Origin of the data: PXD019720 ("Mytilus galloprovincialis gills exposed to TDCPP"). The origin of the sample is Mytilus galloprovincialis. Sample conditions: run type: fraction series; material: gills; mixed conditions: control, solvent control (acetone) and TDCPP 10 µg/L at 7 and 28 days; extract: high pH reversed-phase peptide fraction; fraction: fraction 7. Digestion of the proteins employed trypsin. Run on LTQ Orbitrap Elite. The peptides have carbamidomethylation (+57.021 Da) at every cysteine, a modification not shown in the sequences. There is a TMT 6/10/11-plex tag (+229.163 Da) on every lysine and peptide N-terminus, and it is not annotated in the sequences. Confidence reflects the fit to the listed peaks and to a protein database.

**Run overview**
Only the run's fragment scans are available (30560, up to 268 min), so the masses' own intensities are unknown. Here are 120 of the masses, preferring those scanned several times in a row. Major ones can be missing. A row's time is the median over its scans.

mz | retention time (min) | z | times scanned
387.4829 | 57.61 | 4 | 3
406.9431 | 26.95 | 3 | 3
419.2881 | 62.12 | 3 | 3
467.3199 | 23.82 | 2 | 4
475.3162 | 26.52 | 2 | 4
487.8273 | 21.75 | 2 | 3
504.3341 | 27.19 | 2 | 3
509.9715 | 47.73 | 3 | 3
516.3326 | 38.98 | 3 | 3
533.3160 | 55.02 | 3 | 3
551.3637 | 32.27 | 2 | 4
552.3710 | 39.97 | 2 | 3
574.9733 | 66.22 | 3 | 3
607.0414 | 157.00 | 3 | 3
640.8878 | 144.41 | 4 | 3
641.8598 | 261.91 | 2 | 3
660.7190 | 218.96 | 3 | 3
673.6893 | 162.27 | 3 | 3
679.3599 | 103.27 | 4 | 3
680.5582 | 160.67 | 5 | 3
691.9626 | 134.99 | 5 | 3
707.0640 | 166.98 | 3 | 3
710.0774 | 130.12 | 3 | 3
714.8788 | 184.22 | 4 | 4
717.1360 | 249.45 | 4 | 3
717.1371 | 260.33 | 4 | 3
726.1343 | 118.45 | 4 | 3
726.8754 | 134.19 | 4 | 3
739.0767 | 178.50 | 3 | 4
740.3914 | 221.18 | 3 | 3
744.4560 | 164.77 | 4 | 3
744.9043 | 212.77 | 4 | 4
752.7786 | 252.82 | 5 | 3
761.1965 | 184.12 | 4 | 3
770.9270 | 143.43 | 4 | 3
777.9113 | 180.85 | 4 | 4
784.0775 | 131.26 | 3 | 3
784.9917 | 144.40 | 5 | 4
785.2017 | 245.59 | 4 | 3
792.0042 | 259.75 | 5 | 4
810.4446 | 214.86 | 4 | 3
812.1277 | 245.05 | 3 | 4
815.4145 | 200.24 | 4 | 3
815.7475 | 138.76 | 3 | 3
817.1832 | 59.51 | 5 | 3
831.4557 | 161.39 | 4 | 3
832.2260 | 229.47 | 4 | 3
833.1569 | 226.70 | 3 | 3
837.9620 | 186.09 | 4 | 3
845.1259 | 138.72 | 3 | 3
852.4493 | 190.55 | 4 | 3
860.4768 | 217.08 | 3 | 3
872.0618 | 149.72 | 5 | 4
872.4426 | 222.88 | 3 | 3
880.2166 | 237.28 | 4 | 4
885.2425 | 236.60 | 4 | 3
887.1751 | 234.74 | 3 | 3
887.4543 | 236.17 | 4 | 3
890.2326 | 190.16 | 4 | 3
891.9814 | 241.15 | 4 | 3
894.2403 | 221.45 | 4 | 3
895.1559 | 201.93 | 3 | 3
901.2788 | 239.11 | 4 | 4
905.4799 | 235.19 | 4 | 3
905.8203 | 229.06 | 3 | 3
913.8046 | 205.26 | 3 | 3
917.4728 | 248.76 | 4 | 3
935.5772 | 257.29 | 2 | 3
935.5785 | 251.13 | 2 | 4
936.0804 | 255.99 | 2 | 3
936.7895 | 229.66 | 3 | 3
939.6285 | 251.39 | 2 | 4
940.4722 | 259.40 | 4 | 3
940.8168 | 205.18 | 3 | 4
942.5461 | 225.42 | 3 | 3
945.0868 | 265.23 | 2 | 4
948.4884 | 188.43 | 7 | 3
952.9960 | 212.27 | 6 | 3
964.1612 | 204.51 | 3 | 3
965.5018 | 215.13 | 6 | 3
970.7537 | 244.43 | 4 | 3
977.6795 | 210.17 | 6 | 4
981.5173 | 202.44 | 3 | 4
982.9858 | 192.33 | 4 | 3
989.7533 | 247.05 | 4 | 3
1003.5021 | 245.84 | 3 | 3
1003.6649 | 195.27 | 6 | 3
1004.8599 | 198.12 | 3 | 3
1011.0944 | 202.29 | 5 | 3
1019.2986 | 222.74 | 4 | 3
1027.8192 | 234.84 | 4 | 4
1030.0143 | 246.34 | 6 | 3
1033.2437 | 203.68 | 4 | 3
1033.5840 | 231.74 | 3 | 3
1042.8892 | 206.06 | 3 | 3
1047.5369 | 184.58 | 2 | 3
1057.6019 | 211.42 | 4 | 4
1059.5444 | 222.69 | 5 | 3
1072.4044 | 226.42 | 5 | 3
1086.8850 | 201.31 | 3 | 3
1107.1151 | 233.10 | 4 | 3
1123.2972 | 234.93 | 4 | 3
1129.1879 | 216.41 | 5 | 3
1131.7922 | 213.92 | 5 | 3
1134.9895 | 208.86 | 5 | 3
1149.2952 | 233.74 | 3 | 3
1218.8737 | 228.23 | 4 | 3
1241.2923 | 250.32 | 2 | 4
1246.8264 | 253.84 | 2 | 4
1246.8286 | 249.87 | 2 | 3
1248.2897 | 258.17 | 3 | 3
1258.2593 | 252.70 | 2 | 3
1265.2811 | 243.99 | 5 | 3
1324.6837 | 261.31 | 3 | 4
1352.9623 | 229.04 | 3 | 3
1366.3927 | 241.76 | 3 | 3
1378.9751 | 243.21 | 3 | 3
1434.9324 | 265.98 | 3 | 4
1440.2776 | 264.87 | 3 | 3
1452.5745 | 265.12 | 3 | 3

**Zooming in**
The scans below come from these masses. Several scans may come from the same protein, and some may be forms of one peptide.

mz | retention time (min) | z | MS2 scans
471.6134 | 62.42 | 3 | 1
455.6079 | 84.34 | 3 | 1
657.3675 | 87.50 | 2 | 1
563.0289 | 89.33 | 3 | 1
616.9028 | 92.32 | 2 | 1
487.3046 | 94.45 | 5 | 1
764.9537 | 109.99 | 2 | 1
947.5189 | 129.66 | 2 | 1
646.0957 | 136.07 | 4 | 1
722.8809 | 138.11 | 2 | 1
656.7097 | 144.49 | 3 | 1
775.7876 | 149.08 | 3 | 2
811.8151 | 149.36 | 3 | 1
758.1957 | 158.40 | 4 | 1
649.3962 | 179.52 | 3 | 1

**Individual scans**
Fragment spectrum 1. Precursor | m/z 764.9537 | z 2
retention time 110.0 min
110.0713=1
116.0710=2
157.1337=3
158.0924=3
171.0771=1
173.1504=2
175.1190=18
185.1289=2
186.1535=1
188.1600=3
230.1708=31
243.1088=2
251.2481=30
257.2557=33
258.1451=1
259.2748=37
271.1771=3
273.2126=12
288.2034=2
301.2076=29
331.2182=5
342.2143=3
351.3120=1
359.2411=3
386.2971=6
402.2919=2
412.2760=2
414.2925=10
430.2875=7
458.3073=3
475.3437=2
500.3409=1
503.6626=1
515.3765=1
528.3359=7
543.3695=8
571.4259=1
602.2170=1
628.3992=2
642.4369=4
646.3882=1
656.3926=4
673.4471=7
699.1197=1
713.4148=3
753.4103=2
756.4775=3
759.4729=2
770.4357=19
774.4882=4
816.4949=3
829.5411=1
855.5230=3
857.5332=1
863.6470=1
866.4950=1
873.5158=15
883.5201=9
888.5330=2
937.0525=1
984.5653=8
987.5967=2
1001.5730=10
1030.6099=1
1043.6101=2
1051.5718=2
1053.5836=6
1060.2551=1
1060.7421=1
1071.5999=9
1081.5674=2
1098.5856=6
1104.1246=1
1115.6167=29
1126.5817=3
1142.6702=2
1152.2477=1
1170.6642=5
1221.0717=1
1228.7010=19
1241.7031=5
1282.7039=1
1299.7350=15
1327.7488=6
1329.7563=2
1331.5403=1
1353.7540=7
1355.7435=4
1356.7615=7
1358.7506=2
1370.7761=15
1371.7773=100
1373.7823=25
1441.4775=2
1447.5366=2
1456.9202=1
Likeliest peptide: AINQGGLTSVAIR
ID confidence: 99%
Protein: 20S proteasome subunit alpha 1 (MGAL_10B071833, A0A8B6F3A2)
What each peak is: [(230.17, "tag ion"), (301.21, "b1"), (1115.62, "y11"), (770.44, "b6"), (1228.70, "y12"), (175.12, "y1"), (873.52, "y9"), (273.21, "a1"), (1001.57, "y10"), (414.29, "b2"), (1071.60, "b9"), (883.52, "b7"), (984.57, "b8"), (528.34, "b3"), (386.30, "a2"), (1053.58, "b9-H2O"), (1098.59, "y11-NH3"), (1241.70, "b11"), (1170.66, "b10"), (656.39, "b4"), (271.18, "y2-NH3"), (713.41, "b5"), (855.52, "a7"), (359.24, "y3"), (816.49, "y8"), (458.31, "y4"), (158.09, "y1-NH3"), (342.21, "y3-NH3"), (628.40, "a4"), (753.41, "b6-NH3"), (759.47, "y7"), (1043.61, "a9"), (1142.67, "a10"), (243.11, "int. QGG"), (288.20, "y2"), (500.34, "a3"), (646.39, "y6"), (258.15, "int. SVA"), (866.50, "b7-NH3")]

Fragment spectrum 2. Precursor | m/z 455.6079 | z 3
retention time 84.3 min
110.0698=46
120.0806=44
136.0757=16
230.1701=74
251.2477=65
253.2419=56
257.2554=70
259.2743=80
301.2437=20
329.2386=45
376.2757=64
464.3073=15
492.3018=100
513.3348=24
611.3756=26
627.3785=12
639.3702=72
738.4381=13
Likeliest peptide: VYFVNHK
ID confidence: 99%
Protein: E3 ubiquitin-protein ligase (MGAL_10B041534, A0A8B6GSM7)
What each peak is: [(492.30, "b2"), (230.17, "tag ion"), (639.37, "b3"), (376.28, "y1"), (110.07, "immonium H"), (329.24, "b1"), (120.08, "immonium F"), (611.38, "a3"), (513.33, "y2"), (301.24, "a1"), (136.08, "immonium Y"), (464.31, "a2"), (738.44, "b4"), (627.38, "y3")]

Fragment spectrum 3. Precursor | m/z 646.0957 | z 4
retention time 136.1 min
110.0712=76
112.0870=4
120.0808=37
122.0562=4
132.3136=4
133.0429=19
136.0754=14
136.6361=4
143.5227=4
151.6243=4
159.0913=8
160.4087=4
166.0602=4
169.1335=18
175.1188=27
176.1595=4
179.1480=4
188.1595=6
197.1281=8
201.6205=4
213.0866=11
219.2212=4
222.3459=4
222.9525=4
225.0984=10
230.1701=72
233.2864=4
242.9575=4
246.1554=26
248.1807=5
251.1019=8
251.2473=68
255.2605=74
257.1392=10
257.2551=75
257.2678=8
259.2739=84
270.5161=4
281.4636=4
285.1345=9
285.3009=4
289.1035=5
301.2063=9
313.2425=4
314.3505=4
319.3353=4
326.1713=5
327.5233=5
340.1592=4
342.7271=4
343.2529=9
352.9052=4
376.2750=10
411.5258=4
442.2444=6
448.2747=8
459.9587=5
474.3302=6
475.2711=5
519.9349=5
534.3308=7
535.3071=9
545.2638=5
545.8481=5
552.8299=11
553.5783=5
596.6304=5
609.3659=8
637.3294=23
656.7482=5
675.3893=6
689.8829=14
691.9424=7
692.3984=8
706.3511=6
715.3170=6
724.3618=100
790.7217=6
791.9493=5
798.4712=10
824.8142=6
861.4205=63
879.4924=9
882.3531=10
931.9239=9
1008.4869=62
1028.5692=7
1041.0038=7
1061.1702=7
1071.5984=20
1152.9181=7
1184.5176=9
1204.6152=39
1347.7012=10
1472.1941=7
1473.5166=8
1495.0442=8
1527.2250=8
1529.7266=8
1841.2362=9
Likeliest peptide: AFSKPDLCPVFHSYVEAR
ID confidence: 99%
Protein: UMP-CMP kinase 2, mitochondrial (MGAL_10B078875, A0A8B6CN96)
What each peak is: [(724.36, "y6"), (110.07, "immonium H"), (230.17, "tag ion"), (861.42, "y7"), (1008.49, "y8"), (1204.62, "y10"), (120.08, "immonium F"), (175.12, "y1"), (246.16, "y2"), (637.33, "y5"), (133.04, "immonium C(cam)"), (136.08, "immonium Y"), (552.83, "b6^2"), (301.21, "b1"), (535.31, "b3"), (448.27, "b2"), (609.37, "b7^2"), (706.35, "y6-H2O"), (326.17, "int. PDL"), (112.09, "immonium R-NH3")]

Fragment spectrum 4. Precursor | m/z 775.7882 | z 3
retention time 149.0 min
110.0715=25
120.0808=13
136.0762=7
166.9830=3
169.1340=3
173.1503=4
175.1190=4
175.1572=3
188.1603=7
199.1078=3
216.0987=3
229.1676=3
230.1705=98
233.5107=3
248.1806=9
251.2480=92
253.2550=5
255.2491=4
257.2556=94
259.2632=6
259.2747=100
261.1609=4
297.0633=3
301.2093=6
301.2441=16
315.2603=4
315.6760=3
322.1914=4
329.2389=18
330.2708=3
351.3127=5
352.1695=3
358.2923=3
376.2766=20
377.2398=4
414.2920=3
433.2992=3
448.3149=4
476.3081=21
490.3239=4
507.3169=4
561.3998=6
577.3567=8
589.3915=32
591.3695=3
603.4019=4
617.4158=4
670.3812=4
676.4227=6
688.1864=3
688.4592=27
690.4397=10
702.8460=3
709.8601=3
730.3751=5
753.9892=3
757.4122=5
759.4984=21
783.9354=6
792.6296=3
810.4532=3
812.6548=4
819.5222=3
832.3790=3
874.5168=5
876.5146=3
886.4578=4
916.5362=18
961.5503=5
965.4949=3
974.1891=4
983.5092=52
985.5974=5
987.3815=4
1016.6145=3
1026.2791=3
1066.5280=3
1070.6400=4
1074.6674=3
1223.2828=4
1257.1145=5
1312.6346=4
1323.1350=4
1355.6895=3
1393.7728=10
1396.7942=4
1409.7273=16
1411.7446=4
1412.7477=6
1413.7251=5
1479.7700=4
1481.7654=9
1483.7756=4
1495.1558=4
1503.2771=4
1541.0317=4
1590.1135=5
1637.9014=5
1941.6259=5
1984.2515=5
Likeliest peptide: VFLVAPEKPESYMK
ID confidence: 99%
Protein: Uncharacterized protein (MGAL_10B088631, A0A8B6DYA7)
What each peak is: [(230.17, "tag ion"), (983.51, "y6"), (589.39, "b3"), (688.46, "b4"), (759.50, "b5"), (476.31, "b2"), (376.28, "y1"), (329.24, "b1"), (301.24, "a1"), (120.08, "immonium F"), (136.08, "immonium Y"), (783.94, "y9^2"), (561.40, "a3"), (1637.90, "y10"), (985.60, "b7"), (757.41, "y4"), (670.38, "y3"), (448.31, "a2"), (886.46, "y5"), (507.32, "y2"), (965.49, "y6-H2O"), (810.45, "y10-H2O^2")]

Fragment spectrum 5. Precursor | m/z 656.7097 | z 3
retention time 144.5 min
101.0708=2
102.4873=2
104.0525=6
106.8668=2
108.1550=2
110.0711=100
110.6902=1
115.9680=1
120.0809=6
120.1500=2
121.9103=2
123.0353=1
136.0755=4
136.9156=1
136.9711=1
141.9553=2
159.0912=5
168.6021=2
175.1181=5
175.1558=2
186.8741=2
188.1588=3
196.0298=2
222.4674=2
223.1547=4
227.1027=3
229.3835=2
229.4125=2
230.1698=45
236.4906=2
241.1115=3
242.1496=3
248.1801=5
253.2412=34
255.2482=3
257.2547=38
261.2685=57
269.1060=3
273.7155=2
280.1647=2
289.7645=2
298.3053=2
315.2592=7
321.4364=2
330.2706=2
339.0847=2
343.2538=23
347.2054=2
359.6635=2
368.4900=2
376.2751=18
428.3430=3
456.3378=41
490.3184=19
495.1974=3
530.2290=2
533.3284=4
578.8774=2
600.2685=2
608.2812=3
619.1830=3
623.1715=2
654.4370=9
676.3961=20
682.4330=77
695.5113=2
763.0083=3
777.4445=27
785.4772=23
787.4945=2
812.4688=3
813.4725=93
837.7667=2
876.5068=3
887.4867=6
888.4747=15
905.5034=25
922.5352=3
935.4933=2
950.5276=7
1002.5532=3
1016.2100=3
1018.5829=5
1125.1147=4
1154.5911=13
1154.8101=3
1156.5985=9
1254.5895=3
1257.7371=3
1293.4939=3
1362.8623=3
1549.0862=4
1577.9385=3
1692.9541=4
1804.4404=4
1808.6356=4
Likeliest peptide: IIPEMHIQTWNK
ID confidence: 99%
Protein: valine--tRNA ligase (MGAL_10B045421, A0A8B6H0F3)
What each peak is: [(110.07, "immonium H"), (813.47, "b5"), (682.43, "b4"), (230.17, "tag ion"), (456.34, "b2"), (777.44, "y4"), (905.50, "y5"), (785.48, "a5"), (343.25, "b1"), (676.40, "y3"), (490.32, "y2"), (376.28, "y1"), (888.47, "y5-NH3"), (654.44, "a4"), (950.53, "b6"), (315.26, "a1"), (887.49, "y5-H2O"), (104.05, "immonium M"), (159.09, "immonium W"), (1018.58, "y6"), (922.54, "a6"), (227.10, "int. PE"), (428.34, "a2"), (608.28, "int. PEMHI"), (242.15, "int. IQ"), (495.20, "int. PEMH"), (269.11, "int. MH"), (241.11, "int. MH-CO"), (101.07, "immonium Q")]

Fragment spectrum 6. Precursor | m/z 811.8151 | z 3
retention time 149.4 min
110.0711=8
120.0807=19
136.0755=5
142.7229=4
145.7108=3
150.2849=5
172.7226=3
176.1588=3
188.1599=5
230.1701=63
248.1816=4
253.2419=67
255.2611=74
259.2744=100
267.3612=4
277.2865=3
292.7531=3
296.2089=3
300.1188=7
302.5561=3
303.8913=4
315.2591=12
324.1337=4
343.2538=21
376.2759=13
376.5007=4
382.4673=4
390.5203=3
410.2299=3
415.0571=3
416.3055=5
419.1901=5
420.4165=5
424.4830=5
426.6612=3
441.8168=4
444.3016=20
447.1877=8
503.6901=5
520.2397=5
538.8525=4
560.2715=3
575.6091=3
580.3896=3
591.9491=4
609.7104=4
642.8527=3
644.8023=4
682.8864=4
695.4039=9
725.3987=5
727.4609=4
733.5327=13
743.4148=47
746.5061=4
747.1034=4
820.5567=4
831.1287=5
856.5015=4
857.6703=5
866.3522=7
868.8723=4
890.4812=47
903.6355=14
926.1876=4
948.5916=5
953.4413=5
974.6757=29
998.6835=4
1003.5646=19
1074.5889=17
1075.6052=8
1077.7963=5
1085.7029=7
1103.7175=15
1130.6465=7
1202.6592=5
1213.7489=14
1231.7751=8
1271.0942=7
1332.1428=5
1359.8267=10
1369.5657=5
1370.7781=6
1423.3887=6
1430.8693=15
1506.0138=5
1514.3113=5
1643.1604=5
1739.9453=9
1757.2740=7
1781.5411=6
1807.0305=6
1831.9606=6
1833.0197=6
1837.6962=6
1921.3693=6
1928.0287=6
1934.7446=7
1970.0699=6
Likeliest peptide: LTPSDFLAQQEAGIKK
ID confidence: 99%
Protein: CDV3-like protein (MGAL_10B034411, A0A8B6FRT1)
What each peak is: [(230.17, "tag ion"), (890.48, "b6"), (743.41, "b5"), (974.68, "y5"), (343.25, "b1"), (444.30, "b2"), (1003.56, "b7"), (120.08, "immonium F"), (1103.72, "y6"), (1430.87, "y9"), (903.64, "y4"), (733.53, "y2"), (376.28, "y1"), (315.26, "a1"), (1359.83, "y8"), (1231.78, "y7"), (447.19, "int. PSDF"), (300.12, "int. PSD"), (1085.70, "y6-H2O"), (725.40, "b5-H2O"), (1202.66, "b9"), (416.31, "a2"), (560.27, "int. PSDFL")]

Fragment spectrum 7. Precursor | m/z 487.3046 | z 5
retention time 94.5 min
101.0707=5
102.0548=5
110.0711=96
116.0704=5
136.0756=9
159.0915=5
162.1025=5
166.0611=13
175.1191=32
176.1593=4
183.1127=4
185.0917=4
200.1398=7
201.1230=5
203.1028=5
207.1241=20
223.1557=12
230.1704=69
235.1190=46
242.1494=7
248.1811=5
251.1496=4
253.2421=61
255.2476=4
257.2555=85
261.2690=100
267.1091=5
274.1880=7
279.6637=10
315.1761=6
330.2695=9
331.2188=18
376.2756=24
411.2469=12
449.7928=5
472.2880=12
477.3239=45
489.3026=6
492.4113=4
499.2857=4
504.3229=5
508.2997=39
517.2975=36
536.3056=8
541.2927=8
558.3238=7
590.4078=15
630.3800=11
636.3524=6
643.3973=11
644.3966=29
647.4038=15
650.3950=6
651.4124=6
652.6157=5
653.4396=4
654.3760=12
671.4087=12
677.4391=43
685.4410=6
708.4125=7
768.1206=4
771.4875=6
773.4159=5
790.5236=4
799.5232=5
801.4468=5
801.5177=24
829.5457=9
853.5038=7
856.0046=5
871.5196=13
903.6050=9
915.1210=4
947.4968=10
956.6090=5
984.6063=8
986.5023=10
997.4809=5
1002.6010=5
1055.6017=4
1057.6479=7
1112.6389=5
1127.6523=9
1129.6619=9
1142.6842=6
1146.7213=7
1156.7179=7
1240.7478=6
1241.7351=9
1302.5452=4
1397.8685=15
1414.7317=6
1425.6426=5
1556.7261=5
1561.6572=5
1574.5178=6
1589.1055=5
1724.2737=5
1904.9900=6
Likeliest peptide: KVDPHLQVEVKPSIR
ID confidence: 99%
Protein: Zinc finger RNA-binding protein (MGAL_10B066543, A0A8B6FFE1)
What each peak is: [(110.07, "immonium H"), (230.17, "tag ion"), (175.12, "y1"), (801.52, "b3"), (1397.87, "y10"), (472.29, "y4"), (630.38, "b7-NH3^2"), (829.55, "y5"), (1156.72, "y8"), (1057.65, "y7"), (102.05, "immonium E"), (449.79, "b4^2"), (101.07, "immonium Q")]

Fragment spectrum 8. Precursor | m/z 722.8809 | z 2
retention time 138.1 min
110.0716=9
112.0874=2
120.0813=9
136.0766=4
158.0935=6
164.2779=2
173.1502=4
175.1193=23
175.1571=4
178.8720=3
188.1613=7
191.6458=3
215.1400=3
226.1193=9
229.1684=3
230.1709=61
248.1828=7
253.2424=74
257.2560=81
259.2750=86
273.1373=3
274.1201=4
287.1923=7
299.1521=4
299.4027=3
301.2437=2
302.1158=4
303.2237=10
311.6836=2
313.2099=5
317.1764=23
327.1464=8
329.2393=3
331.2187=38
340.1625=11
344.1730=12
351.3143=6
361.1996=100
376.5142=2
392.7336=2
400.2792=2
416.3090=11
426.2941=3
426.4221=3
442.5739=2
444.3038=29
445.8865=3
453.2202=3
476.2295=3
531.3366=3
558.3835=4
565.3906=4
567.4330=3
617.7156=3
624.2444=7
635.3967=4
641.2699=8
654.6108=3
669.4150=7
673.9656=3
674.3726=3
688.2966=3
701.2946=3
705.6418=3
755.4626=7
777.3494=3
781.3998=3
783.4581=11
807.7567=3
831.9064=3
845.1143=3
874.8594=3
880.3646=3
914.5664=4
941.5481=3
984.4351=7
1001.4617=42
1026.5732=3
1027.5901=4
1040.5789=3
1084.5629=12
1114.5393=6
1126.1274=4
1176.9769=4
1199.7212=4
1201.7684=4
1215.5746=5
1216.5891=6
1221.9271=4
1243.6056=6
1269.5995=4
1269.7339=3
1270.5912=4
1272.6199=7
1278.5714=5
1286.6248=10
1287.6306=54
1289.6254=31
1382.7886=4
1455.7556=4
Likeliest peptide: TLPQNWDWR
ID confidence: 99%
Protein: a variant or close relative of cathepsin X (MGAL_10B003539, A0A8B6BG46)
What each peak is: [(361.20, "y2"), (230.17, "tag ion"), (1001.46, "y7"), (331.22, "b1"), (444.30, "b2"), (175.12, "y1"), (344.17, "y2-NH3"), (1084.56, "b7"), (783.46, "b5"), (416.31, "a2"), (340.16, "int. PQN"), (303.22, "a1"), (641.27, "int. PQNWD"), (669.42, "b4"), (984.44, "y7-NH3"), (755.46, "a5"), (158.09, "y1-NH3"), (1114.54, "y8"), (426.29, "b2-H2O"), (476.23, "y3"), (112.09, "immonium R-NH3")]

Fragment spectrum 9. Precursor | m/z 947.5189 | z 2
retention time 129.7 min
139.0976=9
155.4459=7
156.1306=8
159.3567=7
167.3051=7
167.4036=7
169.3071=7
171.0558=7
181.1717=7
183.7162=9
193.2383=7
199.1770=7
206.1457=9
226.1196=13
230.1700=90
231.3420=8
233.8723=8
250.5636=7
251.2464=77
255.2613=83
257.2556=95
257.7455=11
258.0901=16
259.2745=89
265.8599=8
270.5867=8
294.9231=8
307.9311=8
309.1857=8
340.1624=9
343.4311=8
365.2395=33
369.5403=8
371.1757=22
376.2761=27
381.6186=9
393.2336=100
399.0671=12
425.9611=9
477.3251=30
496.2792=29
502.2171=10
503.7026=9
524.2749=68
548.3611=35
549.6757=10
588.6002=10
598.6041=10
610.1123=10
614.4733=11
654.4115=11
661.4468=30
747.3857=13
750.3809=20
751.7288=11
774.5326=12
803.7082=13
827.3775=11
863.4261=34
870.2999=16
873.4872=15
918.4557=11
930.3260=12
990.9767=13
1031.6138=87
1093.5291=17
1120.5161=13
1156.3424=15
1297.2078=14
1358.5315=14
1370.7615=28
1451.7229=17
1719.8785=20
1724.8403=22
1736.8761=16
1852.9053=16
Likeliest peptide: YMPQNPCIIATK
ID confidence: 99%
Protein: Histone-binding protein RBBP4 (MGAL_10B089827, A0A8B6DHI0)
What each peak is: [(393.23, "b1"), (230.17, "tag ion"), (1031.61, "y7"), (524.27, "b2"), (548.36, "y3"), (863.43, "b5"), (365.24, "a1"), (661.45, "y4"), (477.33, "y2"), (496.28, "a2"), (1370.76, "y10"), (376.28, "y1"), (371.18, "int. PCI"), (1120.52, "b7"), (774.53, "y5"), (340.16, "int. PQN")]

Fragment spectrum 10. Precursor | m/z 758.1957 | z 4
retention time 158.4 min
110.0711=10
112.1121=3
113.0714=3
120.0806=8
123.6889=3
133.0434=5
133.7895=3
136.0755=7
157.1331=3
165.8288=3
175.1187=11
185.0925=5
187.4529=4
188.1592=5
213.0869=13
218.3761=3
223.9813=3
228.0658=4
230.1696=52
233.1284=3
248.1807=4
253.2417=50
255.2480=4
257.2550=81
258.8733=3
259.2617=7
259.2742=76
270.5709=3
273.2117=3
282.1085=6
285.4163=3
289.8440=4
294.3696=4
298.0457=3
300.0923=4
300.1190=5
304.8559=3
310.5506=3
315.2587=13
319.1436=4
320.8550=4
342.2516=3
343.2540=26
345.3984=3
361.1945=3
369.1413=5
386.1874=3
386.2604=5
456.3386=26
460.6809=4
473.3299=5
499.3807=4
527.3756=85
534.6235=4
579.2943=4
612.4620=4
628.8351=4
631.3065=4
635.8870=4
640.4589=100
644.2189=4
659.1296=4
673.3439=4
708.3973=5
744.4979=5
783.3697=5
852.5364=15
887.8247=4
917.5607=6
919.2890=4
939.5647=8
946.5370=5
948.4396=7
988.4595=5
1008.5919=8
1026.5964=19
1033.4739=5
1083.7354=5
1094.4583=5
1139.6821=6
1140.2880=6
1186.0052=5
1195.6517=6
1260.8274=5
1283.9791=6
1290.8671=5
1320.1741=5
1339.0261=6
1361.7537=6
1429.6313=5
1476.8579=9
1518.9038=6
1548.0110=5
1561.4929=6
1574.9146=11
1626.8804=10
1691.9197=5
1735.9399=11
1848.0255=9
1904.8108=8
Likeliest peptide: ILALPDSSICVLDKENASLKR
ID confidence: 99%
Protein: RING-type domain-containing protein (MGAL_10B009429, A0A8B6DVR2)
What each peak is: [(640.46, "b4"), (527.38, "b3"), (230.17, "tag ion"), (456.34, "b2"), (343.25, "b1"), (1026.60, "b8"), (852.54, "b6"), (315.26, "a1"), (175.12, "y1"), (1626.88, "b13"), (1008.59, "b8-H2O"), (939.56, "b7"), (1518.90, "y9"), (917.56, "y6"), (1195.65, "y17^2"), (282.11, "int. PDS-H2O"), (1139.68, "b9"), (133.04, "immonium C(cam)"), (300.12, "int. PDS"), (499.38, "a3"), (612.46, "a4")]

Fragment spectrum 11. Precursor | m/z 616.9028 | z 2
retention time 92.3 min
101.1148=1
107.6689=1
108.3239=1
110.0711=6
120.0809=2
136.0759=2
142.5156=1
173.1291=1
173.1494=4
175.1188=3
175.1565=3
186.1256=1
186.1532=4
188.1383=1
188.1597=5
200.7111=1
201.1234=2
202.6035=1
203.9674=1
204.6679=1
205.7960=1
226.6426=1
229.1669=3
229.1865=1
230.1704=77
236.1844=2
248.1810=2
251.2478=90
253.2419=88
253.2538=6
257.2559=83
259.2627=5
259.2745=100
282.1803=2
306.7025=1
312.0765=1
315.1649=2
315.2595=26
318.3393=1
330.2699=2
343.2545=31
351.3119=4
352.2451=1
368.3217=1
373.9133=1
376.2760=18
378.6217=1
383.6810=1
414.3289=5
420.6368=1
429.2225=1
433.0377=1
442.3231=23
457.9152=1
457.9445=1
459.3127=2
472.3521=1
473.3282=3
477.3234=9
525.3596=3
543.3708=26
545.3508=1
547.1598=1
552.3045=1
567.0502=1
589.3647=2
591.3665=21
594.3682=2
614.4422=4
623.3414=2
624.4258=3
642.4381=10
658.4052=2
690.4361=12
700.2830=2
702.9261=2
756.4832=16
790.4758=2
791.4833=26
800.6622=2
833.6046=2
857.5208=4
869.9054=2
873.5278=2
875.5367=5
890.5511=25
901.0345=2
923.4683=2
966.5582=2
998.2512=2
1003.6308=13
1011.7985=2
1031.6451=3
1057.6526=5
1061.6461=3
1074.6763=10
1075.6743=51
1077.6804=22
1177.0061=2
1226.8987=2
Likeliest peptide: LVTVNTK
ID confidence: 50%
Alternative assignments: IVTVNTK (prob. 50%)
I/L variants: identical fragment masses.
Protein: Leucine-rich repeat-containing protein 43 (MGAL_10B082784, A0A8B6G3R5)
What each peak is (top candidate): [(230.17, "tag ion"), (343.25, "b1"), (315.26, "a1"), (791.48, "y5"), (543.37, "b3"), (890.55, "y6"), (442.32, "b2"), (591.37, "y3"), (376.28, "y1"), (756.48, "b5"), (690.44, "y4"), (642.44, "b4"), (477.32, "y2"), (414.33, "a2"), (614.44, "a4"), (624.43, "b4-H2O"), (525.36, "b3-H2O"), (315.16, "int. TVN"), (873.53, "y6-NH3"), (459.31, "y2-H2O")]

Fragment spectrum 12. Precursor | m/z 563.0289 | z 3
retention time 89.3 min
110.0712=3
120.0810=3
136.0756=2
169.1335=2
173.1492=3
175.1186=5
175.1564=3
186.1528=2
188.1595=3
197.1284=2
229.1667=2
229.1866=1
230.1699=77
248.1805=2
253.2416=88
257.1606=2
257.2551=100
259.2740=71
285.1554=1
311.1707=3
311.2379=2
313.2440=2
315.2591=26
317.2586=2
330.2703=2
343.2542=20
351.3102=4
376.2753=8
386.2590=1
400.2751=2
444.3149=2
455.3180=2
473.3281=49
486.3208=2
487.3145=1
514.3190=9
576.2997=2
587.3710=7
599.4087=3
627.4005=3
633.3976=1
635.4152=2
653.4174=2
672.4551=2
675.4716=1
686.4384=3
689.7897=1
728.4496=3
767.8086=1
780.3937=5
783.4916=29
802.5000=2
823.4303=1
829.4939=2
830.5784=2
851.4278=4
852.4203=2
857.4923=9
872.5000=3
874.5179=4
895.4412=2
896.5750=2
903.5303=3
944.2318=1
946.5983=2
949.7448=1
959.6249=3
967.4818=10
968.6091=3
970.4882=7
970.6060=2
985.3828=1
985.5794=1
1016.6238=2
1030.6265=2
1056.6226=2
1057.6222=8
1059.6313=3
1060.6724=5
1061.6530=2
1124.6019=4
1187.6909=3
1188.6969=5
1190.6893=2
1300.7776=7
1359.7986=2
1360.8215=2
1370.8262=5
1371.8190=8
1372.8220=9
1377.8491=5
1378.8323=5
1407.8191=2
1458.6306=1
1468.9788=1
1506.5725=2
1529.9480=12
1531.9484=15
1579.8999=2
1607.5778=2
Likeliest peptide: IGNITEKPK
ID confidence: 99%
Protein: Sulfite oxidase (MGAL_10B073929, A0A8B6CNQ4)
What each peak is: [(230.17, "tag ion"), (473.33, "y2"), (315.26, "a1"), (343.25, "b1"), (514.32, "b3"), (857.49, "b6"), (376.28, "y1"), (1060.67, "y5"), (959.62, "y4"), (599.41, "a4"), (627.40, "b4"), (728.45, "b5"), (400.28, "b2"), (829.49, "a6"), (486.32, "a3"), (830.58, "y3"), (455.32, "y2-H2O")]

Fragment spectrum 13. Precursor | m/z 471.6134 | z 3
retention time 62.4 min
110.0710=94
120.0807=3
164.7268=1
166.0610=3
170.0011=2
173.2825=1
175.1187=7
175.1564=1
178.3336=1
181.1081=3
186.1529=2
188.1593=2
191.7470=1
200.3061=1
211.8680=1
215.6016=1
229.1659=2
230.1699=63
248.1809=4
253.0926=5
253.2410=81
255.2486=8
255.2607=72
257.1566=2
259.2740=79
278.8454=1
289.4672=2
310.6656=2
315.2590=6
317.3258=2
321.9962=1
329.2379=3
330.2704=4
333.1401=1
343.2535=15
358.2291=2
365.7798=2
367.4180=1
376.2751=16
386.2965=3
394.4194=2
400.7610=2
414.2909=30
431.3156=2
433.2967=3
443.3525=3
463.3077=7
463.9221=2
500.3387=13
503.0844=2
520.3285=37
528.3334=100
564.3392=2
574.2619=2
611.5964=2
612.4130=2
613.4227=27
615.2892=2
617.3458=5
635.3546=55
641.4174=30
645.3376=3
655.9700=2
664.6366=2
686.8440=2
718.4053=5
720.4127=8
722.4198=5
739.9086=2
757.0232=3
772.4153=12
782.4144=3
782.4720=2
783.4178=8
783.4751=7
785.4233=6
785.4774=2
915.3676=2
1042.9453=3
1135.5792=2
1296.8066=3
Likeliest peptide: LANIHDGSK
ID confidence: 99%
Protein: Uncharacterized protein (MGAL_10B005308, A0A8B6FXV2)
What each peak is: [(528.33, "b3"), (110.07, "immonium H"), (230.17, "tag ion"), (635.35, "y4"), (520.33, "y3"), (414.29, "b2"), (641.42, "b4"), (613.42, "a4"), (376.28, "y1"), (343.25, "b1"), (500.34, "a3"), (772.42, "y5"), (463.31, "y2"), (315.26, "a1"), (253.09, "int. HD"), (617.35, "y4-H2O"), (386.30, "a2")]

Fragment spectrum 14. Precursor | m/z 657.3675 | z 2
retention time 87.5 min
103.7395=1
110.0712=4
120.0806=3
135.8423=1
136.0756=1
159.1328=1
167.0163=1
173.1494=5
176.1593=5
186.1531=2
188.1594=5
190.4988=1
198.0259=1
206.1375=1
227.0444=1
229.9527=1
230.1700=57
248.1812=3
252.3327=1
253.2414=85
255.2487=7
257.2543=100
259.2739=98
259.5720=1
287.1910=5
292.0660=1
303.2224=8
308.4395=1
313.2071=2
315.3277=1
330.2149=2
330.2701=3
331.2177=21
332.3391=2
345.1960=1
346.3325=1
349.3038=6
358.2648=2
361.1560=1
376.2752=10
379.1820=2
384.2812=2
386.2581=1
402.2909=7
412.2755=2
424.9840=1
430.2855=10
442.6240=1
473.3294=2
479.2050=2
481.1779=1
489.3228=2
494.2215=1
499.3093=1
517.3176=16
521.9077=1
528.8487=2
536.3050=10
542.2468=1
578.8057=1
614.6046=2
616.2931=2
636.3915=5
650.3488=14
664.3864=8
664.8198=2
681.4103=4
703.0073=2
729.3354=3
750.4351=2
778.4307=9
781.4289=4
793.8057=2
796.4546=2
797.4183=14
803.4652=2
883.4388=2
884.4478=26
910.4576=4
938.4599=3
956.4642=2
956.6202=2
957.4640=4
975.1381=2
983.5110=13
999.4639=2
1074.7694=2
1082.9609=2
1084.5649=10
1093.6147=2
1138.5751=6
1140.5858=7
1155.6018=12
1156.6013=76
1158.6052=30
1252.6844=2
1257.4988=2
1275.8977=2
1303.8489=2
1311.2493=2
Likeliest peptide: TVSFNCK
ID confidence: 99%
Protein: Zinc finger RNA-binding protein (MGAL_10B066543, A0A8B6FFE1)
What each peak is: [(230.17, "tag ion"), (884.45, "y5"), (331.22, "b1"), (517.32, "b3"), (797.42, "y4"), (650.35, "y3"), (983.51, "y6"), (430.29, "b2"), (536.31, "y2"), (376.28, "y1"), (778.43, "b5"), (664.39, "b4"), (303.22, "a1"), (402.29, "a2"), (636.39, "a4"), (938.46, "b6"), (120.08, "immonium F"), (750.44, "a5"), (358.26, "y1-H2O"), (412.28, "b2-H2O"), (489.32, "a3"), (499.31, "b3-H2O")]

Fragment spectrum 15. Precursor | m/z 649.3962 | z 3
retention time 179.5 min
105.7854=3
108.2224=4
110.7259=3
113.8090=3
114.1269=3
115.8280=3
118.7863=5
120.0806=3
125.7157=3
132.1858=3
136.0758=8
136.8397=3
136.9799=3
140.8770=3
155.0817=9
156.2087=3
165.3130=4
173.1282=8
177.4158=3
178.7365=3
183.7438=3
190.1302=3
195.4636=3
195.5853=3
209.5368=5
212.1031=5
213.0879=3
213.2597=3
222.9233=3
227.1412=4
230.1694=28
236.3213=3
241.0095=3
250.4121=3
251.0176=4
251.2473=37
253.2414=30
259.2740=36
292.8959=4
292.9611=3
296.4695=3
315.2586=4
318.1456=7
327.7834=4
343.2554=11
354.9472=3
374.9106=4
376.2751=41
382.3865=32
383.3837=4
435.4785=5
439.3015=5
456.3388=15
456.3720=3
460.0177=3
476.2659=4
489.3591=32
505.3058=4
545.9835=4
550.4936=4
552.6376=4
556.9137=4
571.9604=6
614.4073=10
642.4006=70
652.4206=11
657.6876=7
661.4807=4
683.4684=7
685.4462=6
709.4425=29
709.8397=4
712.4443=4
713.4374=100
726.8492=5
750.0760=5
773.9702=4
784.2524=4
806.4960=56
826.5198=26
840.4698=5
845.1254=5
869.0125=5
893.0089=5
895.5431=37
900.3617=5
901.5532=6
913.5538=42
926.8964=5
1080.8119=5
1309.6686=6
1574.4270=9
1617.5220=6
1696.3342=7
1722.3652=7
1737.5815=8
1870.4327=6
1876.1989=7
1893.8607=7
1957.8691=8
Likeliest peptide: unknown

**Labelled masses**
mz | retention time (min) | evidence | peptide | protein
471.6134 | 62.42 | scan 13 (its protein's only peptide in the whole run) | LANIHDGSK | Uncharacterized protein (A0A8B6FXV2) (rests on one peptide)
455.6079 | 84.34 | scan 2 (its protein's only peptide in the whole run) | VYFVNHK | E3 ubiquitin-protein ligase (A0A8B6GSM7) (rests on one peptide)
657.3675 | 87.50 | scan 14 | TVSFNCK | Zinc finger RNA-binding protein (A0A8B6FFE1)
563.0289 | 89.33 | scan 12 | IGNITEKPK | Sulfite oxidase (A0A8B6CNQ4)
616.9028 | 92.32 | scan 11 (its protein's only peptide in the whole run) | LVTVNTK (I or L uncertain) | Leucine-rich repeat-containing protein 43 (A0A8B6G3R5) (rests on one peptide)
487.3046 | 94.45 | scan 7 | KVDPHLQVEVKPSIR | Zinc finger RNA-binding protein (A0A8B6FFE1)
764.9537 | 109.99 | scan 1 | AINQGGLTSVAIR | 20S proteasome subunit alpha 1 (A0A8B6F3A2)
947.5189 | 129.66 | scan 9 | YMPQNPCIIATK | Histone-binding protein RBBP4 (A0A8B6DHI0)
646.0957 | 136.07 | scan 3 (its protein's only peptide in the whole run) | AFSKPDLCPVFHSYVEAR | UMP-CMP kinase 2, mitochondrial (A0A8B6CN96) (rests on one peptide)
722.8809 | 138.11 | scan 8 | TLPQNWDWR | a variant or close relative of cathepsin X (A0A8B6BG46)
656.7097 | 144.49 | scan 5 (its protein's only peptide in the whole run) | IIPEMHIQTWNK | valine--tRNA ligase (A0A8B6H0F3) (rests on one peptide)
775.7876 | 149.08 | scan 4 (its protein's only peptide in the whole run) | VFLVAPEKPESYMK | Uncharacterized protein (A0A8B6DYA7) (rests on one peptide)
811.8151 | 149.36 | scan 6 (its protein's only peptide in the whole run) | LTPSDFLAQQEAGIKK | CDV3-like protein (A0A8B6FRT1) (rests on one peptide)
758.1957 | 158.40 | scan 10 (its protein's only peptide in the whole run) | ILALPDSSICVLDKENASLKR | RING-type domain-containing protein (A0A8B6DVR2) (rests on one peptide)
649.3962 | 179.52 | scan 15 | unassigned | -

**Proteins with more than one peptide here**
- Scans 7 and 14: 2 peptides of Zinc finger RNA-binding protein (MGAL_10B066543, A0A8B6FFE1). These scans cover residues 439-445 and 473-487 of its 943 residues.